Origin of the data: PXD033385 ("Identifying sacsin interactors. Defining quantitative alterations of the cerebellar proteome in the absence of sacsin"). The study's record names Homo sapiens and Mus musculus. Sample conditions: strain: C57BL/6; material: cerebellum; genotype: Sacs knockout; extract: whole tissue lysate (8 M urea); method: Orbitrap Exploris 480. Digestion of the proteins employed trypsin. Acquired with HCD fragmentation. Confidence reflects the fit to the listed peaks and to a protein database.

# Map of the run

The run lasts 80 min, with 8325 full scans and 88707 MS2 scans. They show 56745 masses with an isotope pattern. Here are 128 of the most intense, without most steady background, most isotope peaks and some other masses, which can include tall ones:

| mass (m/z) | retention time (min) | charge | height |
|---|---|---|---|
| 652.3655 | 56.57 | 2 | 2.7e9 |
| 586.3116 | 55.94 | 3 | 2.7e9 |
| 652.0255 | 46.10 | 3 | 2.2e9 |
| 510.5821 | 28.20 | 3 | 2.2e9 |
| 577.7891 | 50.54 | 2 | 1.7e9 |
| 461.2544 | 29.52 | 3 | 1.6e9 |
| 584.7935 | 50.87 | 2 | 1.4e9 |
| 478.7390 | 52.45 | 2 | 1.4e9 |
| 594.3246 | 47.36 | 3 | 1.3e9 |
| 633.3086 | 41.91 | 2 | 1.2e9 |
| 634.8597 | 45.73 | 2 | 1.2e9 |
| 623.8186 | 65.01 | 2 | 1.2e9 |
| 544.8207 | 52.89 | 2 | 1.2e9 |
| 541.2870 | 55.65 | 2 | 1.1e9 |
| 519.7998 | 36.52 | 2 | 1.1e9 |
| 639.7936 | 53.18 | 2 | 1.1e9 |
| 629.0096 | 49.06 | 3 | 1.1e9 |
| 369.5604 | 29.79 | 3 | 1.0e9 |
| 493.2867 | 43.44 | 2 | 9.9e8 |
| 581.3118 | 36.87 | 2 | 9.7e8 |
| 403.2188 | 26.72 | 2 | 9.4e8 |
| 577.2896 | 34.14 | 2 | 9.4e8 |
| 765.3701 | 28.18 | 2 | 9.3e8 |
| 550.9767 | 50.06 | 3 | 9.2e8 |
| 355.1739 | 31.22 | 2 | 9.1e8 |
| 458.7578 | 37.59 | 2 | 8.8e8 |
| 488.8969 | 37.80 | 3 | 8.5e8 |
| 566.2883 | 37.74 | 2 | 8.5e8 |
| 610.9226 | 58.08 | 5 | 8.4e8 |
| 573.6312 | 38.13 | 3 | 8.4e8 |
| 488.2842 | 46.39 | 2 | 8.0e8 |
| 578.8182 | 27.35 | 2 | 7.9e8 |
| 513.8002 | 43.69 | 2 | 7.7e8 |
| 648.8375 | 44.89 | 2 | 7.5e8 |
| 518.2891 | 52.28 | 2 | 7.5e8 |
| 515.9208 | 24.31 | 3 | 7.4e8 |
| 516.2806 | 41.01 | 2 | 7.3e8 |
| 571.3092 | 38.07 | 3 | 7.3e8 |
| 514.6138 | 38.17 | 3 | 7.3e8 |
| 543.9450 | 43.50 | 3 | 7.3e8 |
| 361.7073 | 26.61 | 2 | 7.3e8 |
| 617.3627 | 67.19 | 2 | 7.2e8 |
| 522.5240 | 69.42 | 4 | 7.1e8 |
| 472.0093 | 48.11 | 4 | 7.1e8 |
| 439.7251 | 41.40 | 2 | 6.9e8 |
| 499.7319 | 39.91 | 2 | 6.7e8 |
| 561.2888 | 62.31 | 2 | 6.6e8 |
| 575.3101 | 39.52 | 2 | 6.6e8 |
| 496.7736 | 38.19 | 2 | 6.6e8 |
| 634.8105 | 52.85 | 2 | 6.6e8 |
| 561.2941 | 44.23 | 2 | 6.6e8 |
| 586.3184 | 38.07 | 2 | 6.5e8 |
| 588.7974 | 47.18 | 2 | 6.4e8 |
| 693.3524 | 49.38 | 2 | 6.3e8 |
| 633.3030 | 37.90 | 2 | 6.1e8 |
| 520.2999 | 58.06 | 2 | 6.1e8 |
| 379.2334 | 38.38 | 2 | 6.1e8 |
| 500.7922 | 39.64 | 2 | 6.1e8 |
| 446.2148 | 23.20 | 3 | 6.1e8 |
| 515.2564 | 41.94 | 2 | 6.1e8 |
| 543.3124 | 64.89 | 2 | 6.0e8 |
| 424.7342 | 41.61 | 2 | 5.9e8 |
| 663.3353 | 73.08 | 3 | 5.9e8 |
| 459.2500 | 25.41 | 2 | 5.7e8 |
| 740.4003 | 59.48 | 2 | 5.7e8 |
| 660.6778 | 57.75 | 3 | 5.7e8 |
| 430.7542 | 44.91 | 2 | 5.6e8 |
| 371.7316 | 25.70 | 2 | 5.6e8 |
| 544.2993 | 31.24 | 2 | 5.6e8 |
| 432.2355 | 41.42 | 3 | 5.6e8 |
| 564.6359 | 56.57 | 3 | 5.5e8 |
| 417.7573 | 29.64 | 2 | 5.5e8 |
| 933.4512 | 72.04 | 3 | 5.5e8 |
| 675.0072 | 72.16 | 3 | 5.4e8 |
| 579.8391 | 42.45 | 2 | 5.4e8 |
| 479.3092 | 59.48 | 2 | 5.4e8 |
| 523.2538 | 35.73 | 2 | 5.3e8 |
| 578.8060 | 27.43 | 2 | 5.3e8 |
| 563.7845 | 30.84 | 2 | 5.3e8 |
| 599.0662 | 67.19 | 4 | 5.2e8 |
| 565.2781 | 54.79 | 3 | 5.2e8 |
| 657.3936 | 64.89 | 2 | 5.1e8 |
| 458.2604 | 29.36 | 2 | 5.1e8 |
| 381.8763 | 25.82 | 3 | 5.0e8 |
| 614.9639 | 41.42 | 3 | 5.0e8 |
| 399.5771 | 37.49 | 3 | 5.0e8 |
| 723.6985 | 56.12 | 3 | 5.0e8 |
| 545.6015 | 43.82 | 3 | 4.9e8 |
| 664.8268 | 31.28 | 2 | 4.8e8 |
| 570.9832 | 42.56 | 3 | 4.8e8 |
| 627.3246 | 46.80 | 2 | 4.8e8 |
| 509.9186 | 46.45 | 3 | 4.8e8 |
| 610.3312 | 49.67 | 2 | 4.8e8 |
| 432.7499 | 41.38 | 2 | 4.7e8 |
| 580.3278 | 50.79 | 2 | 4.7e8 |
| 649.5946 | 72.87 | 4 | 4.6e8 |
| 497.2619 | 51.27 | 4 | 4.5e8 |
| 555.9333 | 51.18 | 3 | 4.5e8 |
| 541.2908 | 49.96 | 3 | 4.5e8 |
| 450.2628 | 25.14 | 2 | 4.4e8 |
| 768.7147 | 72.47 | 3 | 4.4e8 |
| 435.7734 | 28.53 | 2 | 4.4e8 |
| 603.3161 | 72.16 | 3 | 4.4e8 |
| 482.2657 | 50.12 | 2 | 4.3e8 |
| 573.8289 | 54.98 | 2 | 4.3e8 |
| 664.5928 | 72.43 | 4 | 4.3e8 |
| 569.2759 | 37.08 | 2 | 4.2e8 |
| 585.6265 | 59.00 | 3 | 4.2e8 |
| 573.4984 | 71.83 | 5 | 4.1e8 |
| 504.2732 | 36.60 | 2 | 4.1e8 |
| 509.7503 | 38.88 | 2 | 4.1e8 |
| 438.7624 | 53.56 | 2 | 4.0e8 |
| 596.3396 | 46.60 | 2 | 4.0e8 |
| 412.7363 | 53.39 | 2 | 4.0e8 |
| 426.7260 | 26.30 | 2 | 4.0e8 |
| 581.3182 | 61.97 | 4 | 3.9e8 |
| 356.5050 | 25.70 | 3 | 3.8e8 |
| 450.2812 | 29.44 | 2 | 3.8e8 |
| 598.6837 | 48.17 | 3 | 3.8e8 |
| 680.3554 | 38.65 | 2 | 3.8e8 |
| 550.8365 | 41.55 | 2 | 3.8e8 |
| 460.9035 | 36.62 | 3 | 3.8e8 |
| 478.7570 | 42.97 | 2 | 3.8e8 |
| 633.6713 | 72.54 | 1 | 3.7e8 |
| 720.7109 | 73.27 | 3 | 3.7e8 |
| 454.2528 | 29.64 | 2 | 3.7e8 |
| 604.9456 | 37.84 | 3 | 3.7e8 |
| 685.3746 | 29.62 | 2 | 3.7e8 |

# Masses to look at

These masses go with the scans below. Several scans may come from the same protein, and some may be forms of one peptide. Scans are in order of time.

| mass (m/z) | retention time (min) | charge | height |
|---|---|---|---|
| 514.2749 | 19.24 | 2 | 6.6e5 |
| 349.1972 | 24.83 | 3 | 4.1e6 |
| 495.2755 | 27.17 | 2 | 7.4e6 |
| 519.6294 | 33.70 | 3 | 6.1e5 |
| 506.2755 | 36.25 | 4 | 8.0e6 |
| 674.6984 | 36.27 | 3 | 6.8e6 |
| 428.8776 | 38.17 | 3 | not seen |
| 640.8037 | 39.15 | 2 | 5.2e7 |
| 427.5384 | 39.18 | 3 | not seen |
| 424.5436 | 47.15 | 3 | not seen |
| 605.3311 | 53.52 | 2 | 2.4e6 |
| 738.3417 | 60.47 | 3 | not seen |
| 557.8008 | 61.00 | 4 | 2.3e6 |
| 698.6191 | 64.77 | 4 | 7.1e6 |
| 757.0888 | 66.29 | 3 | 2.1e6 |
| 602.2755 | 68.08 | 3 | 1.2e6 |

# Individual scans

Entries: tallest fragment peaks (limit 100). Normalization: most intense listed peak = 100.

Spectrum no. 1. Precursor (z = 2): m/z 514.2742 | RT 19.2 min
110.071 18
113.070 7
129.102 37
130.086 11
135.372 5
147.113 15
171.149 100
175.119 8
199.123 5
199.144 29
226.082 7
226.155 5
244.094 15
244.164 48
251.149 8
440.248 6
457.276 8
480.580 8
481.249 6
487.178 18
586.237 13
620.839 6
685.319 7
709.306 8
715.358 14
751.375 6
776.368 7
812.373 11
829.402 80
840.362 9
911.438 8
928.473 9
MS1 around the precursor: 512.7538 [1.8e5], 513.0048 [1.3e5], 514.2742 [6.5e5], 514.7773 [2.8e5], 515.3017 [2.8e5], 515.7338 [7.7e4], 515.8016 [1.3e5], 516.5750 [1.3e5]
Putative IDs:
1) VVNEENVPK, high, 99%
Identified fragments: y(1)-H2O at 129.102, y(1)-NH3 at 130.086, y(1) at 147.113, a(2) at 171.149, b(2) at 199.144, int NE-H2O at 226.082, y(2)-H2O at 226.155, int NE at 244.094, y(2) at 244.164, y(4)-NH3 at 440.248, y(4) at 457.276, int NEEN at 487.178, b(6) at 685.319, y(6) at 715.358, y(7)-NH3 at 812.373, y(7) at 829.402, y(8)-NH3 at 911.438, y(8) at 928.473

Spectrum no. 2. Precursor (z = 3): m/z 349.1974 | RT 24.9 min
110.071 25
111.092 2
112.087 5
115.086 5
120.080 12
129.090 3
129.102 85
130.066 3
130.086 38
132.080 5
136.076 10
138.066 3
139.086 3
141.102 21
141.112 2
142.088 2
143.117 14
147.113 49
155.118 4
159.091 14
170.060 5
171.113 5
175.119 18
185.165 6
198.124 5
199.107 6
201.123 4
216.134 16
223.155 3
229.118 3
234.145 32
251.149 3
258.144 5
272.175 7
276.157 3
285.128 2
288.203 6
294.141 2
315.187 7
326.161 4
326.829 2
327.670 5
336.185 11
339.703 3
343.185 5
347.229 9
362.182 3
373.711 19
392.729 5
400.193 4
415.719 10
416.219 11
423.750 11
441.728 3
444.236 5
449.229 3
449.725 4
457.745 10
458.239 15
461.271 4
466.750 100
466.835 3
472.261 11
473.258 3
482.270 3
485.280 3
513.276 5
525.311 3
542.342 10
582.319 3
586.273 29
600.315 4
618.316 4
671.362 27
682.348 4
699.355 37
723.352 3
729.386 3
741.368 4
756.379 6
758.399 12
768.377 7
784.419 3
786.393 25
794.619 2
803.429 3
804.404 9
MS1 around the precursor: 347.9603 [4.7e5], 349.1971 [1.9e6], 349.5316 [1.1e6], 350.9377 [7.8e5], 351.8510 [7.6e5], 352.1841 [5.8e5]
Putative IDs:
1) LWRENLSK, high, 99%
Identified fragments: Imm-R-NH3 at 112.087, y(1)-H2O at 129.102, y(1)-NH3 at 130.086, y(1) at 147.113, Imm-W at 159.091, y(2)-H2O at 216.134, y(2) at 234.145, a(2) at 272.175, y(3) at 347.229, y(6)^2 at 373.711, int REN at 400.193, b(7)-NH3^2 at 441.728, y(7)-H2O^2 at 457.745, y(7)-NH3^2 at 458.239, y(4) at 461.271, y(7)^2 at 466.750, int RENL at 513.276, int WREN at 586.273, a(5) at 671.362, b(5) at 699.355, y(6)-NH3 at 729.386

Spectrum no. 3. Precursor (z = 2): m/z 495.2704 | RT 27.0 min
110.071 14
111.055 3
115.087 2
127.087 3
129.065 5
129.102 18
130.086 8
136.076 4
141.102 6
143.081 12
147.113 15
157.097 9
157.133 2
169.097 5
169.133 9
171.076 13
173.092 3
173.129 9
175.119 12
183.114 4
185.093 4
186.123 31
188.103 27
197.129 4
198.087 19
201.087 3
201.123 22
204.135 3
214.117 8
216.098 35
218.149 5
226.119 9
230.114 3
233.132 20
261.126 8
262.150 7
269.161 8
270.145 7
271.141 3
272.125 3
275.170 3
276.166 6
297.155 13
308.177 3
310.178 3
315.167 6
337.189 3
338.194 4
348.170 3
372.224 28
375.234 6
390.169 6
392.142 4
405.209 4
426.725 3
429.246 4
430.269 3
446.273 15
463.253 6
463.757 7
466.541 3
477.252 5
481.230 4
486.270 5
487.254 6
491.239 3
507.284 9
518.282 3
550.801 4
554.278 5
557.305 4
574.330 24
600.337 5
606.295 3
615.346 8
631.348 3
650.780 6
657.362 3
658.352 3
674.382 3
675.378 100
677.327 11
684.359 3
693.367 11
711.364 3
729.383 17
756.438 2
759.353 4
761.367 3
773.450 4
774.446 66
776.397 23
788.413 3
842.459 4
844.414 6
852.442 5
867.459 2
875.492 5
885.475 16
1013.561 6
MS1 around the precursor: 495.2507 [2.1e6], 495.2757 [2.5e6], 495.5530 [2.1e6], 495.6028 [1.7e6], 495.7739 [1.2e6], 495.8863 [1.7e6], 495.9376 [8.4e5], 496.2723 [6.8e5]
Putative IDs:
1) NTVTQALSR, high, 99%
Identified fragments: y(1) at 175.119, a(2) at 188.103, b(2)-H2O at 198.087, b(2) at 216.098, y(2) at 262.150, b(3)-H2O at 297.155, b(3) at 315.167, y(6)^2 at 338.194, y(3) at 375.234, y(4)-NH3 at 429.246, y(4) at 446.273, precursor-H2O^2 at 486.270, y(5)-NH3 at 557.305, y(5) at 574.330, y(6)-H2O at 657.362, y(6)-NH3 at 658.352, y(6) at 675.378, b(7)-NH3 at 711.364, y(7)-H2O at 756.438, y(7) at 774.446, y(8) at 875.492

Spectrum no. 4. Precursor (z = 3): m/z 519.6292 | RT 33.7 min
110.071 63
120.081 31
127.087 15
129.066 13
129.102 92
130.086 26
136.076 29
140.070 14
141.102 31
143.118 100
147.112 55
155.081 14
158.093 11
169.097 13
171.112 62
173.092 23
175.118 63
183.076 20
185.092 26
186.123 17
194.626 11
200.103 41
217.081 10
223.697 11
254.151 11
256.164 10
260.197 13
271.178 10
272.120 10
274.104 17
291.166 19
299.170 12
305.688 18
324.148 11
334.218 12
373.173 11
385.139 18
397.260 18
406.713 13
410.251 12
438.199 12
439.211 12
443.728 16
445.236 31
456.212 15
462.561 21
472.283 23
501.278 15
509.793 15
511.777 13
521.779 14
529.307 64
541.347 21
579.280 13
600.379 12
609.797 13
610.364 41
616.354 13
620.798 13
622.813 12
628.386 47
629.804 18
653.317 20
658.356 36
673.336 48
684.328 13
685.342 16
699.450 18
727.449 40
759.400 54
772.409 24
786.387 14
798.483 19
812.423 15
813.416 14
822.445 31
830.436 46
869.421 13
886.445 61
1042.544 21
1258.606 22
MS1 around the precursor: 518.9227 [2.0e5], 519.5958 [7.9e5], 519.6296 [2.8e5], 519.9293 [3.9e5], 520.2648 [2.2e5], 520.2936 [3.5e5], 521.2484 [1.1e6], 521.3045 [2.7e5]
Putative IDs:
1) RLASISVATEGPVTR, high, 99%
Identified fragments: b(2)-NH3^2 at 127.087, y(1)-NH3 at 158.093, y(1) at 175.118, int GPV at 254.151, b(5)^2 at 271.178, b(6)-H2O^2 at 305.688, y(8)-H2O^2 at 406.713, b(4)-H2O at 410.251, y(4) at 472.283, y(5) at 529.307, b(5) at 541.347, b(6)-H2O at 610.364, b(6) at 628.386, y(6) at 658.356, a(7) at 699.450, b(7) at 727.449, y(7) at 759.400, b(8) at 798.483, y(8)-H2O at 812.423, y(8)-NH3 at 813.416, y(8) at 830.436

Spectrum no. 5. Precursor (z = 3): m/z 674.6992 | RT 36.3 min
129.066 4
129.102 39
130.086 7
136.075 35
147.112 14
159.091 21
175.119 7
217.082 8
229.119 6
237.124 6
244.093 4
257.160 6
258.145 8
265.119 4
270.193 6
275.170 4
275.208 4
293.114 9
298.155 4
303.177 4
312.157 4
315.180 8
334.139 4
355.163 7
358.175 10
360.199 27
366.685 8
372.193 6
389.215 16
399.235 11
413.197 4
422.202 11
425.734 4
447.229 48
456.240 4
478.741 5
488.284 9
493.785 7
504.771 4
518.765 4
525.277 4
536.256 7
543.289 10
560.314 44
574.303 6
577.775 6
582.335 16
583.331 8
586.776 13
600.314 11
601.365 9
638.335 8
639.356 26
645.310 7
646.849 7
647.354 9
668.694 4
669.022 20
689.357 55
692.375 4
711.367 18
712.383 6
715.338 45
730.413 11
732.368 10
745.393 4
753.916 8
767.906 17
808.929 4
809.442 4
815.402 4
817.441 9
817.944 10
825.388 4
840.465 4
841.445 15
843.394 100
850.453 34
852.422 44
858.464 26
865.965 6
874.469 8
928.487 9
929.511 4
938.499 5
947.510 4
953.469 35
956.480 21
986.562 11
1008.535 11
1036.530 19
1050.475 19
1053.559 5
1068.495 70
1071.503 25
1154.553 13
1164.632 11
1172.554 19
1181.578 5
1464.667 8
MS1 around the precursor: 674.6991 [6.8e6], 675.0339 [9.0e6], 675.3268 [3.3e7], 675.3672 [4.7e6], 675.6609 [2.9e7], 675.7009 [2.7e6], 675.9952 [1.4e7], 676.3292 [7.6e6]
Putative IDs:
1) TGRGPLGPNWKQELVNQK, high, 99%
Identified fragments: y(1)-H2O at 129.102, y(1)-NH3 at 130.086, y(1) at 147.112, Imm-W at 159.091, y(2)-H2O at 257.160, y(2)-NH3 at 258.145, y(2) at 275.170, b(3)-NH3 at 298.155, b(3) at 315.180, b(8)-NH3^2 at 360.199, b(4) at 372.193, y(3) at 389.215, b(9)^2 at 425.734, y(4) at 488.284, y(8)^2 at 493.785, b(10)^2 at 518.765, b(11)-NH3^2 at 574.303, b(6) at 582.335, y(5) at 601.365, b(12)-NH3^2 at 638.335, b(7) at 639.356, b(12)^2 at 646.849, b(12)^2 isotope at 647.354, precursor-H2O^3 at 668.694, precursor-NH3^3 at 669.022, y(11)^2 at 692.375, b(13)^2 at 711.367, y(12)-NH3^2 at 712.383, y(6) at 730.413, b(14)^2 at 767.906, b(15)-NH3^2 at 808.929, b(15)^2 at 817.441, b(15)^2 isotope at 817.944, y(7)-H2O at 840.465, y(7)-NH3 at 841.445, b(9) at 850.453, y(7) at 858.464, b(16)-NH3^2 at 865.965, b(16)^2 at 874.469, b(17)^2 at 938.499, y(8) at 986.562, a(10) at 1008.535, b(10) at 1036.530, b(11) at 1164.632
Looks chimeric with: RIEGSGDQIDTYELSGGAR, 3+, precursor 675.33. Ions: y(1) at 175.119, b(2) at 270.193, y(3) at 303.177, b(3) at 399.235, y(5) at 447.229, b(5) at 543.289, y(6) at 560.314, b(6) at 600.314, y(7) at 689.357, b(7) at 715.338, b(8) at 843.394, y(8) at 852.422, y(9) at 953.469, b(9) at 956.480, y(10) at 1068.495, b(10) at 1071.503, b(11) at 1172.554, y(11) at 1181.578, b(13) at 1464.667

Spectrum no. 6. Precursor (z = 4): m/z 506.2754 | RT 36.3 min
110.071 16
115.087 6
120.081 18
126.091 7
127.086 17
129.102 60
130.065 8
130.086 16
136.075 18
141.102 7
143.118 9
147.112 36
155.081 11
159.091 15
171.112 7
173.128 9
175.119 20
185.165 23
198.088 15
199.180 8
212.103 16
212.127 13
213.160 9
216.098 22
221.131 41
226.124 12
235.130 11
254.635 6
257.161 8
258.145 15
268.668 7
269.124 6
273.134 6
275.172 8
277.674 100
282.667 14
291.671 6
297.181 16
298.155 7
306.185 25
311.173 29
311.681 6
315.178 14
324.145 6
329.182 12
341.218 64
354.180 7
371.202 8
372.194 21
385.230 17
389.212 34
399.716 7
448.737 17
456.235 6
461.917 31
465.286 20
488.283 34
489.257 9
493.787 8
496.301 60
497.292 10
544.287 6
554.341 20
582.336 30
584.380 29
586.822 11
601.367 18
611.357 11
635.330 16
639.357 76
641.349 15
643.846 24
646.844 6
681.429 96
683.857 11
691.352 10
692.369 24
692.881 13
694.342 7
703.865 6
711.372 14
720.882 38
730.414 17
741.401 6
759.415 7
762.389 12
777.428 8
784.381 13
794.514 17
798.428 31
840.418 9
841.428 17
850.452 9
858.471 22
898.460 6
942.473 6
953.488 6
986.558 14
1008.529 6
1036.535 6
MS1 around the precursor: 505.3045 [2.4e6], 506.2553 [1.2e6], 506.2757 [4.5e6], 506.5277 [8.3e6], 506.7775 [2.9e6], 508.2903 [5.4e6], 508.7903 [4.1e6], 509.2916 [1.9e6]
Same neutral mass as scan 5, in a different charge state and at about the same time. The peaks in common include that scan's y(3), y(4), y(5), y(6), y(7), y(8), y(8)^2 and y(11)^2.
Putative IDs:
1) TGRGPLGPNWKQELVNQK, high, 99%
Identified fragments: y(1)-H2O at 129.102, y(1)-NH3 at 130.086, y(1) at 147.112, Imm-W at 159.091, b(5)-H2O^2 at 226.124, b(5)^2 at 235.130, y(2)-H2O at 257.161, y(2)-NH3 at 258.145, int GPN at 269.124, y(2) at 275.172, b(6)-H2O^2 at 282.667, b(6)^2 at 291.671, b(3)-NH3 at 298.155, b(7)-H2O^2 at 311.173, b(3) at 315.178, y(3)-H2O at 371.202, b(4) at 372.194, y(3) at 389.212, y(11)^3 at 461.917, y(4) at 488.283, y(8)^2 at 493.787, a(6) at 554.341, b(6) at 582.336, y(9)^2 at 586.822, y(5) at 601.367, y(10)-NH3^2 at 635.330, b(7) at 639.357, y(10)^2 at 643.846, b(12)^2 at 646.844, y(11)-NH3^2 at 683.857, y(11)^2 at 692.369, b(13)^2 at 711.372, y(12)^2 at 720.882, y(6) at 730.414, y(13)^2 at 777.428, y(7)-NH3 at 841.428, b(9) at 850.452, y(7) at 858.471, y(8) at 986.558, b(10) at 1036.535
Looks chimeric with: QSLPPGLAVK, 2+, precursor 505.31. Ions: b(2) at 216.098, b(3) at 329.182, y(6) at 584.380, y(7) at 681.429, y(8) at 794.514

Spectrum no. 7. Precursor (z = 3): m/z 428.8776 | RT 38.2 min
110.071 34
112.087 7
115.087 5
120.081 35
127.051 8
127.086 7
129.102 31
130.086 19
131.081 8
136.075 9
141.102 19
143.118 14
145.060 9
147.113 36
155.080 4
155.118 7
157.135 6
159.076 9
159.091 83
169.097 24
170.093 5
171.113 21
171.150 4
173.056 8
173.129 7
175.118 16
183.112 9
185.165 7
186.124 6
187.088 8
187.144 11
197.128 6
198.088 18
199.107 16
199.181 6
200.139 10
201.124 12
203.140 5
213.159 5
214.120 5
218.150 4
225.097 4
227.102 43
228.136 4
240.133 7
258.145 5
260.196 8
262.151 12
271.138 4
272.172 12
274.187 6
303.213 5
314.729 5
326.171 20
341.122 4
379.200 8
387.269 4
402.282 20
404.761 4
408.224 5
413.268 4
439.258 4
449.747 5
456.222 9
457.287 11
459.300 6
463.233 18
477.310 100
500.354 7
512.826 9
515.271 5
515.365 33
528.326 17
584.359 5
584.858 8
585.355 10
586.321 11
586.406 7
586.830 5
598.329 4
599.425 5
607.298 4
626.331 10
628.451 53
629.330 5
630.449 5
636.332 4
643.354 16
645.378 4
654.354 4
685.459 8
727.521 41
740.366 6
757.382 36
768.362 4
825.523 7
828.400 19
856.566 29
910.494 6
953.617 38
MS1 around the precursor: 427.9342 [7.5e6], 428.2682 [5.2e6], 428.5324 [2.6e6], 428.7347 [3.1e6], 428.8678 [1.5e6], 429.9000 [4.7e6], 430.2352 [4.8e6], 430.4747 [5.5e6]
Putative IDs: not identified
Some peaks fit a peptide that may have been co-isolated: LGSAPEVLLVRK, 3+, precursor 427.93. Ions: y(1) at 147.113, b(2) at 171.113, b(3) at 258.145, y(2) at 303.213, y(3) at 402.282, y(4) at 515.365, y(5) at 628.451, y(6) at 727.521, y(7) at 856.566, y(8) at 953.617

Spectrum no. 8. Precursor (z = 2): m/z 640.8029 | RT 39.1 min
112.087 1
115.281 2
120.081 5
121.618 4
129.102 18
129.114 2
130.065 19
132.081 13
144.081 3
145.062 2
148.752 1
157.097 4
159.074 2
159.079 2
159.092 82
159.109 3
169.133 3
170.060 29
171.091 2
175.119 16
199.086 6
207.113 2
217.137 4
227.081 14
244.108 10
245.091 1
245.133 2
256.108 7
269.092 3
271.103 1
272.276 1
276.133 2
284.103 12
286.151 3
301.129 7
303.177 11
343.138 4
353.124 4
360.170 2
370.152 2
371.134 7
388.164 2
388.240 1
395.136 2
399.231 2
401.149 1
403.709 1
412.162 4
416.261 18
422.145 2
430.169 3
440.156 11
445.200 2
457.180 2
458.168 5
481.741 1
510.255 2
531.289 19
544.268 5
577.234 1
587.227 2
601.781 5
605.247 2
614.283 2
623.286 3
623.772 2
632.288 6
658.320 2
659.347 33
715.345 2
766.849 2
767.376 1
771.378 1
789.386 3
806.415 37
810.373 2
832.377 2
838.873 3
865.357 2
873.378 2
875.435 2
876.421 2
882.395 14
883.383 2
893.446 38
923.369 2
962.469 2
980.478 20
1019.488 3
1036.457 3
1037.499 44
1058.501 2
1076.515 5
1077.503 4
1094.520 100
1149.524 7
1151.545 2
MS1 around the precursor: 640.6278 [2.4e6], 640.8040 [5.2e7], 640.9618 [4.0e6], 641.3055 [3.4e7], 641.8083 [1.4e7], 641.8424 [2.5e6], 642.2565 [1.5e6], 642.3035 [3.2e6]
Putative IDs:
1) WGGSSFQDIQR, high, 99%
Identified fragments: Imm-R-NH3 at 112.087, Imm-F at 120.081, Imm-R at 129.114, int GS at 145.062, Imm-W at 159.092, y(1) at 175.119, b(2) at 244.108, int FQ at 276.133, y(2)-NH3 at 286.151, b(3) at 301.129, y(2) at 303.177, b(4)-H2O at 370.152, b(4) at 388.164, y(3)-NH3 at 399.231, y(6)^2 at 403.709, y(3) at 416.261, b(5)-H2O at 457.180, y(8)-H2O^2 at 481.741, y(4) at 531.289, precursor-NH3^2 at 632.288, y(5) at 659.347, y(6)-NH3 at 789.386, y(6) at 806.415, y(7)-H2O at 875.435, y(7)-NH3 at 876.421, y(7) at 893.446, y(8)-H2O at 962.469, y(8) at 980.478, y(9)-H2O at 1019.488, y(9) at 1037.499, y(10)-H2O at 1076.515, y(10)-NH3 at 1077.503, y(10) at 1094.520

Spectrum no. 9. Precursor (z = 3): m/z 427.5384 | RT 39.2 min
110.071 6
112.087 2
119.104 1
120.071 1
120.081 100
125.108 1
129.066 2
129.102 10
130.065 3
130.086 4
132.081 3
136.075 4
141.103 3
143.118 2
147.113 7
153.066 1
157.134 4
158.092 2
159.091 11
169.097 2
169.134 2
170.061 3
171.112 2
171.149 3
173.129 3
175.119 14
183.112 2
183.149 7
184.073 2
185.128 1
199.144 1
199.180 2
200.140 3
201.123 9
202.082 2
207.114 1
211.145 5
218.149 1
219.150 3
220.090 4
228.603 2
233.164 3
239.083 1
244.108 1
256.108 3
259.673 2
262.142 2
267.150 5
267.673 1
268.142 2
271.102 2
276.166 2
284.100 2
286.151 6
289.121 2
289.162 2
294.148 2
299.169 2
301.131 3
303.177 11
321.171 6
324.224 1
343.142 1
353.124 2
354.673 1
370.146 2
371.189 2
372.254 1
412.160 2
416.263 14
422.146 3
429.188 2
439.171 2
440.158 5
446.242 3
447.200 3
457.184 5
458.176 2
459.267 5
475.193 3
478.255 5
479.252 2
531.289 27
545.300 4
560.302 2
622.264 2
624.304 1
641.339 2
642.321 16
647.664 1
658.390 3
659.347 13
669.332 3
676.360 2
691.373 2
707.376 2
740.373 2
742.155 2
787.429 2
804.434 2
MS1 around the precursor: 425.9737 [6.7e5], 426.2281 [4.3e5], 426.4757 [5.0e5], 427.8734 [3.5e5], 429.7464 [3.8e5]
Same neutral mass as scan 8, at another charge and at about the same time. The peaks in common include scan 8's b(2), b(3), y(1), y(2), y(3), y(4) and y(5).
Putative IDs:
1) WGGSSFQDIQR, high, 99%
Identified fragments: Imm-R-NH3 at 112.087, Imm-F at 120.081, y(1)-NH3 at 158.092, Imm-W at 159.091, y(1) at 175.119, int GGS-H2O at 184.073, int GGS at 202.082, b(2) at 244.108, y(2)-NH3 at 286.151, b(3) at 301.131, y(2) at 303.177, y(5)-H2O^2 at 321.171, y(3) at 416.263, a(5) at 447.200, b(5)-H2O at 457.184, b(5) at 475.193, y(4) at 531.289, b(6) at 622.264, y(5)-H2O at 641.339, y(5)-NH3 at 642.321, y(5) at 659.347

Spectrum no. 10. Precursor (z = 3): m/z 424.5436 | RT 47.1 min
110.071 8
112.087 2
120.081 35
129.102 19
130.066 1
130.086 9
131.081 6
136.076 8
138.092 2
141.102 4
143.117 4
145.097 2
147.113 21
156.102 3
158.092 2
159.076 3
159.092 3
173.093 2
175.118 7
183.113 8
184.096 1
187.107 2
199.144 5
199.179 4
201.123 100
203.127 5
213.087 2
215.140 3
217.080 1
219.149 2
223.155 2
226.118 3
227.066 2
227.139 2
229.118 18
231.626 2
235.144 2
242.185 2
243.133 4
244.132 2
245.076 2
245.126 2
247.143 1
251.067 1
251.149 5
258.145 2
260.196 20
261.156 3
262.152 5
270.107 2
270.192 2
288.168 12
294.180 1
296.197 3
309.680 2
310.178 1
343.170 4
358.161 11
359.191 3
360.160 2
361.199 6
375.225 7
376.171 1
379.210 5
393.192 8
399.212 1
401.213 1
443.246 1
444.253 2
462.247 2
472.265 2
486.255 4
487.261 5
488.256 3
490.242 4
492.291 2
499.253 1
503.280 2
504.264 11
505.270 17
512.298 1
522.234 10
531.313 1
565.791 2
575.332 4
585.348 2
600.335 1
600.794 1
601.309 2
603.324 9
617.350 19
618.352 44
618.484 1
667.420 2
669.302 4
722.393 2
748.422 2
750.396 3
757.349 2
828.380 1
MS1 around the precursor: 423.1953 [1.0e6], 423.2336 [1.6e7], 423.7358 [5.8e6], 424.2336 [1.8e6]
Putative IDs:
1) ADRFLFEMSR, high, 99%
Identified fragments: Imm-R-NH3 at 112.087, Imm-F at 120.081, y(1)-NH3 at 158.092, a(2) at 159.076, y(1) at 175.118, y(2)-NH3 at 245.126, y(2) at 262.152, b(3) at 343.170, y(3) at 393.192, a(4) at 462.247, b(4) at 490.242, y(4) at 522.234, a(5) at 575.332, y(9)^2 at 600.794, b(5) at 603.324, y(5) at 669.302, a(6) at 722.393, b(6) at 750.396

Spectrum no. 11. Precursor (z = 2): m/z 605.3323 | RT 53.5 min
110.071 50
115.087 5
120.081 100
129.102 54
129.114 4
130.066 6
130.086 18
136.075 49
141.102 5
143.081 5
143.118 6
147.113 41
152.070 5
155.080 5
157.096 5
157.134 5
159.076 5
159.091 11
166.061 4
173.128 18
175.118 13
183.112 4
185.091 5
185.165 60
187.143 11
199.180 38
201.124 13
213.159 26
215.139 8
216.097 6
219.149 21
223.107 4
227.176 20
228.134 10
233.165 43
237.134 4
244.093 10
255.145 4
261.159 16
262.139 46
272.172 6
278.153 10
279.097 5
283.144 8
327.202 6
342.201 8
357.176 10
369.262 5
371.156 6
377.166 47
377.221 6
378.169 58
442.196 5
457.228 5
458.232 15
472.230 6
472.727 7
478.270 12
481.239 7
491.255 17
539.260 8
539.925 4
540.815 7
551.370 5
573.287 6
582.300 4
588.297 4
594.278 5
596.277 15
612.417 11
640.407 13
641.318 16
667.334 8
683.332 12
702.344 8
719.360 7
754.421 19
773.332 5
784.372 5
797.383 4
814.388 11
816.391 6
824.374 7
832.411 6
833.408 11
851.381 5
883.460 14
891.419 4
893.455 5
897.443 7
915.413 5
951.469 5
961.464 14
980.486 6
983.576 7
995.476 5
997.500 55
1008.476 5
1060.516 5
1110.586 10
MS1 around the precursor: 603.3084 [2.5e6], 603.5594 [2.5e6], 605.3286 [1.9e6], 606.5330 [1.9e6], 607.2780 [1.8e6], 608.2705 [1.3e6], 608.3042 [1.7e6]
Putative IDs:
1) VLNELYTVMK, high, 99%
Identified fragments: y(1)-H2O at 129.102, y(1)-NH3 at 130.086, Imm-Y at 136.075, y(1) at 147.113, a(2) at 185.165, b(2) at 213.159, y(2) at 278.153, b(3) at 327.202, int LNE at 357.176, y(3) at 377.221, y(4) at 478.270, y(6) at 754.421, y(7) at 883.460, y(8) at 997.500, y(9) at 1110.586

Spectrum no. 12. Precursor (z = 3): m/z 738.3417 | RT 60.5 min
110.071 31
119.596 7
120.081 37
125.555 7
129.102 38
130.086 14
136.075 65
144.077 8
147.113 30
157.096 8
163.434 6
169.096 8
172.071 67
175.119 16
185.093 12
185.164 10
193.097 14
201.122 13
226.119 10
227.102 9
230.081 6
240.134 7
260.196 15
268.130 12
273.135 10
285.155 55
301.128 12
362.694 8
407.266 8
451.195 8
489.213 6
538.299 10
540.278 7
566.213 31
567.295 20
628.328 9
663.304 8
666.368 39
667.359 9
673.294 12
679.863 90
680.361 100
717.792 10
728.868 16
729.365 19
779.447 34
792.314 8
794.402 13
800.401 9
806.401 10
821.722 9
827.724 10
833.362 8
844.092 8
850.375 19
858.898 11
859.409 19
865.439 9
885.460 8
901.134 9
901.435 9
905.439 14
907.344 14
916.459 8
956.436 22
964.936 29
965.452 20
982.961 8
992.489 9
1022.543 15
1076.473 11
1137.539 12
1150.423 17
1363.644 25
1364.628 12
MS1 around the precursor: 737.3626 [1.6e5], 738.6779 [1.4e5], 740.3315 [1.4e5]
Putative IDs:
1) NGLPDHTDPEDNEIVC(cam)FLK, high, 99%
Identified fragments: Imm-H at 110.071, Imm-F at 120.081, y(1)-H2O at 129.102, y(1)-NH3 at 130.086, a(2) at 144.077, y(1) at 147.113, b(2) at 172.071, y(2) at 260.196, b(3)-NH3 at 268.130, b(3) at 285.155, y(3) at 407.266, int PDHT at 451.195, y(4) at 567.295, y(5) at 666.368, b(13)^2 at 717.792, y(6) at 779.447, b(8) at 850.375, y(14)^2 at 858.898, y(16)-NH3^2 at 956.436, y(16)^2 at 964.936, y(8) at 1022.543, b(10) at 1076.473, y(11) at 1363.644

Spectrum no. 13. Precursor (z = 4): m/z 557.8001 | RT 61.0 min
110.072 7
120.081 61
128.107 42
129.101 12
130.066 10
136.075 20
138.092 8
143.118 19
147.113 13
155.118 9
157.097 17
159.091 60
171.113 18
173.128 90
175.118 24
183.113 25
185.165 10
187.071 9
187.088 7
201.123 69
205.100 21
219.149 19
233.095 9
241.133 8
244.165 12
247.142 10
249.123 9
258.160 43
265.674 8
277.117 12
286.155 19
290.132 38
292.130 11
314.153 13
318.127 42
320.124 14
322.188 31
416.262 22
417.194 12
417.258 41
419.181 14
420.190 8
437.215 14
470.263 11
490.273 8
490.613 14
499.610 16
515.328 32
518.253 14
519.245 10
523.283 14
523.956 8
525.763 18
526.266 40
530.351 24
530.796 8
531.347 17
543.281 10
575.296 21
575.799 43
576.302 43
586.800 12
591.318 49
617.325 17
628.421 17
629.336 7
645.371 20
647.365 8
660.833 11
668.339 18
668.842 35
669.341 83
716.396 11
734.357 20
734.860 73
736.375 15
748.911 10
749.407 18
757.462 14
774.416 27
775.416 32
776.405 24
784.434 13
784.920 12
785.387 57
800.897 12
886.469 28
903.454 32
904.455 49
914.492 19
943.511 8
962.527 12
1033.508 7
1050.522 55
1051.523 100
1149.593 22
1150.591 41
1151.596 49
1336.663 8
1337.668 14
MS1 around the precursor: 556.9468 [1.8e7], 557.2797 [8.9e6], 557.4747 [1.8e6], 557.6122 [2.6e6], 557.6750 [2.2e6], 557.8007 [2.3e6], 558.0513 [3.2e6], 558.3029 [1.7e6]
Putative IDs:
1) KRQLEESVDSLGEELVQLR, fairly high, 90%
Identified fragments: y(1) at 175.118, y(3) at 416.262, y(4) at 515.328, b(9)^2 at 543.281, b(10)^2 at 586.800, y(5) at 628.421, b(13)^2 at 736.375, y(6) at 757.462, b(6) at 784.434, b(14)^2 at 800.897, y(8) at 943.511
Looks chimeric with: VTMWVFEEDIGGRK, 3+, precursor 556.28. Ions: y(1) at 147.113, b(2) at 201.123, y(4) at 417.258, y(6) at 645.371, y(7) at 774.416, y(8) at 903.454, y(9) at 1050.522, y(10) at 1149.593

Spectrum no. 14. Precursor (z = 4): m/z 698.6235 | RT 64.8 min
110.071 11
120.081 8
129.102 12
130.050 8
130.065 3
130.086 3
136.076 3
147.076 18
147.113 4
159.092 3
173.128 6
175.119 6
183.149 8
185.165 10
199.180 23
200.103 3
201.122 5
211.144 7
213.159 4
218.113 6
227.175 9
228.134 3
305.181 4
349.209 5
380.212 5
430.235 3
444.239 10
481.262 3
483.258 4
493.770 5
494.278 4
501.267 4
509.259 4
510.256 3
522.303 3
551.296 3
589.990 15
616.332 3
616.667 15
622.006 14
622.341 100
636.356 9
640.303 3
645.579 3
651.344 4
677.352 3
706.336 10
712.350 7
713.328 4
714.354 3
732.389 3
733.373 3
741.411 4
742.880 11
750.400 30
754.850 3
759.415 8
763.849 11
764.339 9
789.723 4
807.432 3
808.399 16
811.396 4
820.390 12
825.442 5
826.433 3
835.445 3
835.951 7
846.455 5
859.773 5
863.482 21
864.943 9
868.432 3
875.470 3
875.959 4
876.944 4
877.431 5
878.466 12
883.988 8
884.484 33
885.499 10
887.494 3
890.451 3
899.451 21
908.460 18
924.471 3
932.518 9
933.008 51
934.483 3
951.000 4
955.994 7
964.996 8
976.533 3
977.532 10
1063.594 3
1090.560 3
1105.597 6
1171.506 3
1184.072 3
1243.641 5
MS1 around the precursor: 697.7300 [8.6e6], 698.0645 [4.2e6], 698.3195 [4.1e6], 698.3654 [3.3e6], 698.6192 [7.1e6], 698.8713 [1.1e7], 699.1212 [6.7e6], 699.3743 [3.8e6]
Putative IDs:
1) KISTPVDVNNREMMLSIINSSITTK, high, 99%
Identified fragments: y(1)-H2O at 129.102, y(1)-NH3 at 130.086, y(1) at 147.113, b(6)-NH3^2 at 305.181, y(3) at 349.209, y(6) at 636.356, y(7)-H2O at 732.389, y(7)-NH3 at 733.373, b(7) at 741.411, b(13)^2 at 742.880, y(7) at 750.400, b(14)^2 at 808.399, y(8)-NH3 at 846.455, y(8) at 863.482, b(15)^2 at 864.943, b(16)-H2O^2 at 899.451, b(16)^2 at 908.460, b(17)-H2O^2 at 955.994, b(17)^2 at 964.996, y(10) at 1063.594

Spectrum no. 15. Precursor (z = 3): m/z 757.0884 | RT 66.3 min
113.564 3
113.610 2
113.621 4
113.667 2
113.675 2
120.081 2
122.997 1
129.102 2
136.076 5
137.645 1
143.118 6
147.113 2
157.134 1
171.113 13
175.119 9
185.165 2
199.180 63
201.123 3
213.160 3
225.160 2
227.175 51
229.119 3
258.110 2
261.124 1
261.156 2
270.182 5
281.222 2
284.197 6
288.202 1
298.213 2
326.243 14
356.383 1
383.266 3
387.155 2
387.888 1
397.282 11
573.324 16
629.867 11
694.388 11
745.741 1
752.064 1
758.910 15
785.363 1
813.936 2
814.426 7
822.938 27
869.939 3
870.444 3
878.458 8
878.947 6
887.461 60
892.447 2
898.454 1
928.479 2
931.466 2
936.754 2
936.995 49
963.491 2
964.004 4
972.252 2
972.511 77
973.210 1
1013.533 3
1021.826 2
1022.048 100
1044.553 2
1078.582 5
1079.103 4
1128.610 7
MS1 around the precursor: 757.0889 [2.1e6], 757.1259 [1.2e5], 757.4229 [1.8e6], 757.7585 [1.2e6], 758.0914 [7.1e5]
Putative IDs:
1) LIVAVEQEEIPRLQALYER, high, 99%
Identified fragments: Imm-Y at 136.076, int VA-CO at 143.118, int VA at 171.113, y(1) at 175.119, int IV-CO at 185.165, a(2) at 199.180, int VE-CO at 201.123, int IV at 213.160, b(2) at 227.175, int VE at 229.119, int EQ at 258.110, int VAV at 270.182, int IVA at 284.197, b(3) at 326.243, int IVAV at 383.266, b(4) at 397.282, y(9)^2 at 573.324, y(10)^2 at 629.867, y(11)^2 at 694.388, y(12)^2 at 758.910, y(13)-H2O^2 at 813.936, y(13)-NH3^2 at 814.426, y(13)^2 at 822.938, y(14)-H2O^2 at 878.458, y(14)-NH3^2 at 878.947, y(14)^2 at 887.461, y(15)-NH3^2 at 928.479, y(15)^2 at 936.995, y(16)-NH3^2 at 964.004, y(16)^2 at 972.511, y(17)-NH3^2 at 1013.533, y(17)^2 at 1022.048, y(18)^2 at 1078.582, y(9)-NH3 at 1128.610

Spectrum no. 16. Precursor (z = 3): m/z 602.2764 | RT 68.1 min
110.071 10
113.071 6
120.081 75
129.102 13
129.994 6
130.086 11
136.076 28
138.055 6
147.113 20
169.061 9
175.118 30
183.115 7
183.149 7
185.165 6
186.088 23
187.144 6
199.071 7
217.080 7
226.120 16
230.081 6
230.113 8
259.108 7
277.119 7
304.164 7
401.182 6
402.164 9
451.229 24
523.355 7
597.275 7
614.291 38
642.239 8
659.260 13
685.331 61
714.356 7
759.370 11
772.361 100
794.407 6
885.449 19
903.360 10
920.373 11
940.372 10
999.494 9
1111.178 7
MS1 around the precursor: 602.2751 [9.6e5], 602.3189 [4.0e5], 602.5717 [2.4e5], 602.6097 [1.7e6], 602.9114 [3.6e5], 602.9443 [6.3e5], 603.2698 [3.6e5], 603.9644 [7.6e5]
Putative IDs:
1) ANDTQEFNLSAYFER, high, 99%
Identified fragments: Imm-F at 120.081, Imm-Y at 136.076, b(2)-NH3 at 169.061, y(1) at 175.118, b(2) at 186.088, y(3)^2 at 226.120, int TQ at 230.113, int EF-H2O at 259.108, int EF at 277.119, y(2) at 304.164, b(4) at 402.164, y(3) at 451.229, y(4)-NH3 at 597.275, y(4) at 614.291, b(6)-NH3 at 642.239, b(6) at 659.260, y(5) at 685.331, y(6) at 772.361, y(7) at 885.449, b(8)-NH3 at 903.360, b(8) at 920.373, y(8) at 999.494

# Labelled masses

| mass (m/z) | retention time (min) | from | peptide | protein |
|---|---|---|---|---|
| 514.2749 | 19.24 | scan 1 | VVNEENVPK | Cttnbp2 |
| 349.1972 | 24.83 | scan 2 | LWRENLSK | Copb2 |
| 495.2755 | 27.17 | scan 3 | NTVTQALSR | Cttnbp2 |
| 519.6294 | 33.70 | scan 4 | RLASISVATEGPVTR | Cttnbp2 |
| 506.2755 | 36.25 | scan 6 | TGRGPLGPNWKQELVNQK | Pitpna |
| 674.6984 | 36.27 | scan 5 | TGRGPLGPNWKQELVNQK | Pitpna |
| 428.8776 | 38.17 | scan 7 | not assigned | - |
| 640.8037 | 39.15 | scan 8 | WGGSSFQDIQR | Lgi1 |
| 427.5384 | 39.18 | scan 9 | WGGSSFQDIQR | Lgi1 |
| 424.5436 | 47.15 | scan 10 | ADRFLFEMSR | Daam1 |
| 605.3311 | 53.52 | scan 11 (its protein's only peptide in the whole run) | VLNELYTVMK | Srgap1 (rests on one peptide) |
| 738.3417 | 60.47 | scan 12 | NGLPDHTDPEDNEIVC(cam)FLK | Gapvd1 |
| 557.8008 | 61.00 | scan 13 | KRQLEESVDSLGEELVQLR | Kif5b |
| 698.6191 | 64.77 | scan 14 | KISTPVDVNNREMMLSIINSSITTK | Cct3 |
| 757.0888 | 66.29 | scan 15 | LIVAVEQEEIPRLQALYER | L2hgdh |
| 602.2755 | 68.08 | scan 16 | ANDTQEFNLSAYFER | Dusp3 |

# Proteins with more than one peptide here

- Scans 1, 3 and 4: 3 peptides of Cortactin-binding protein 2 (Cttnbp2, B9EJA2). These scans cover residues 288-302, 487-495 and 587-595 of its 1648 residues.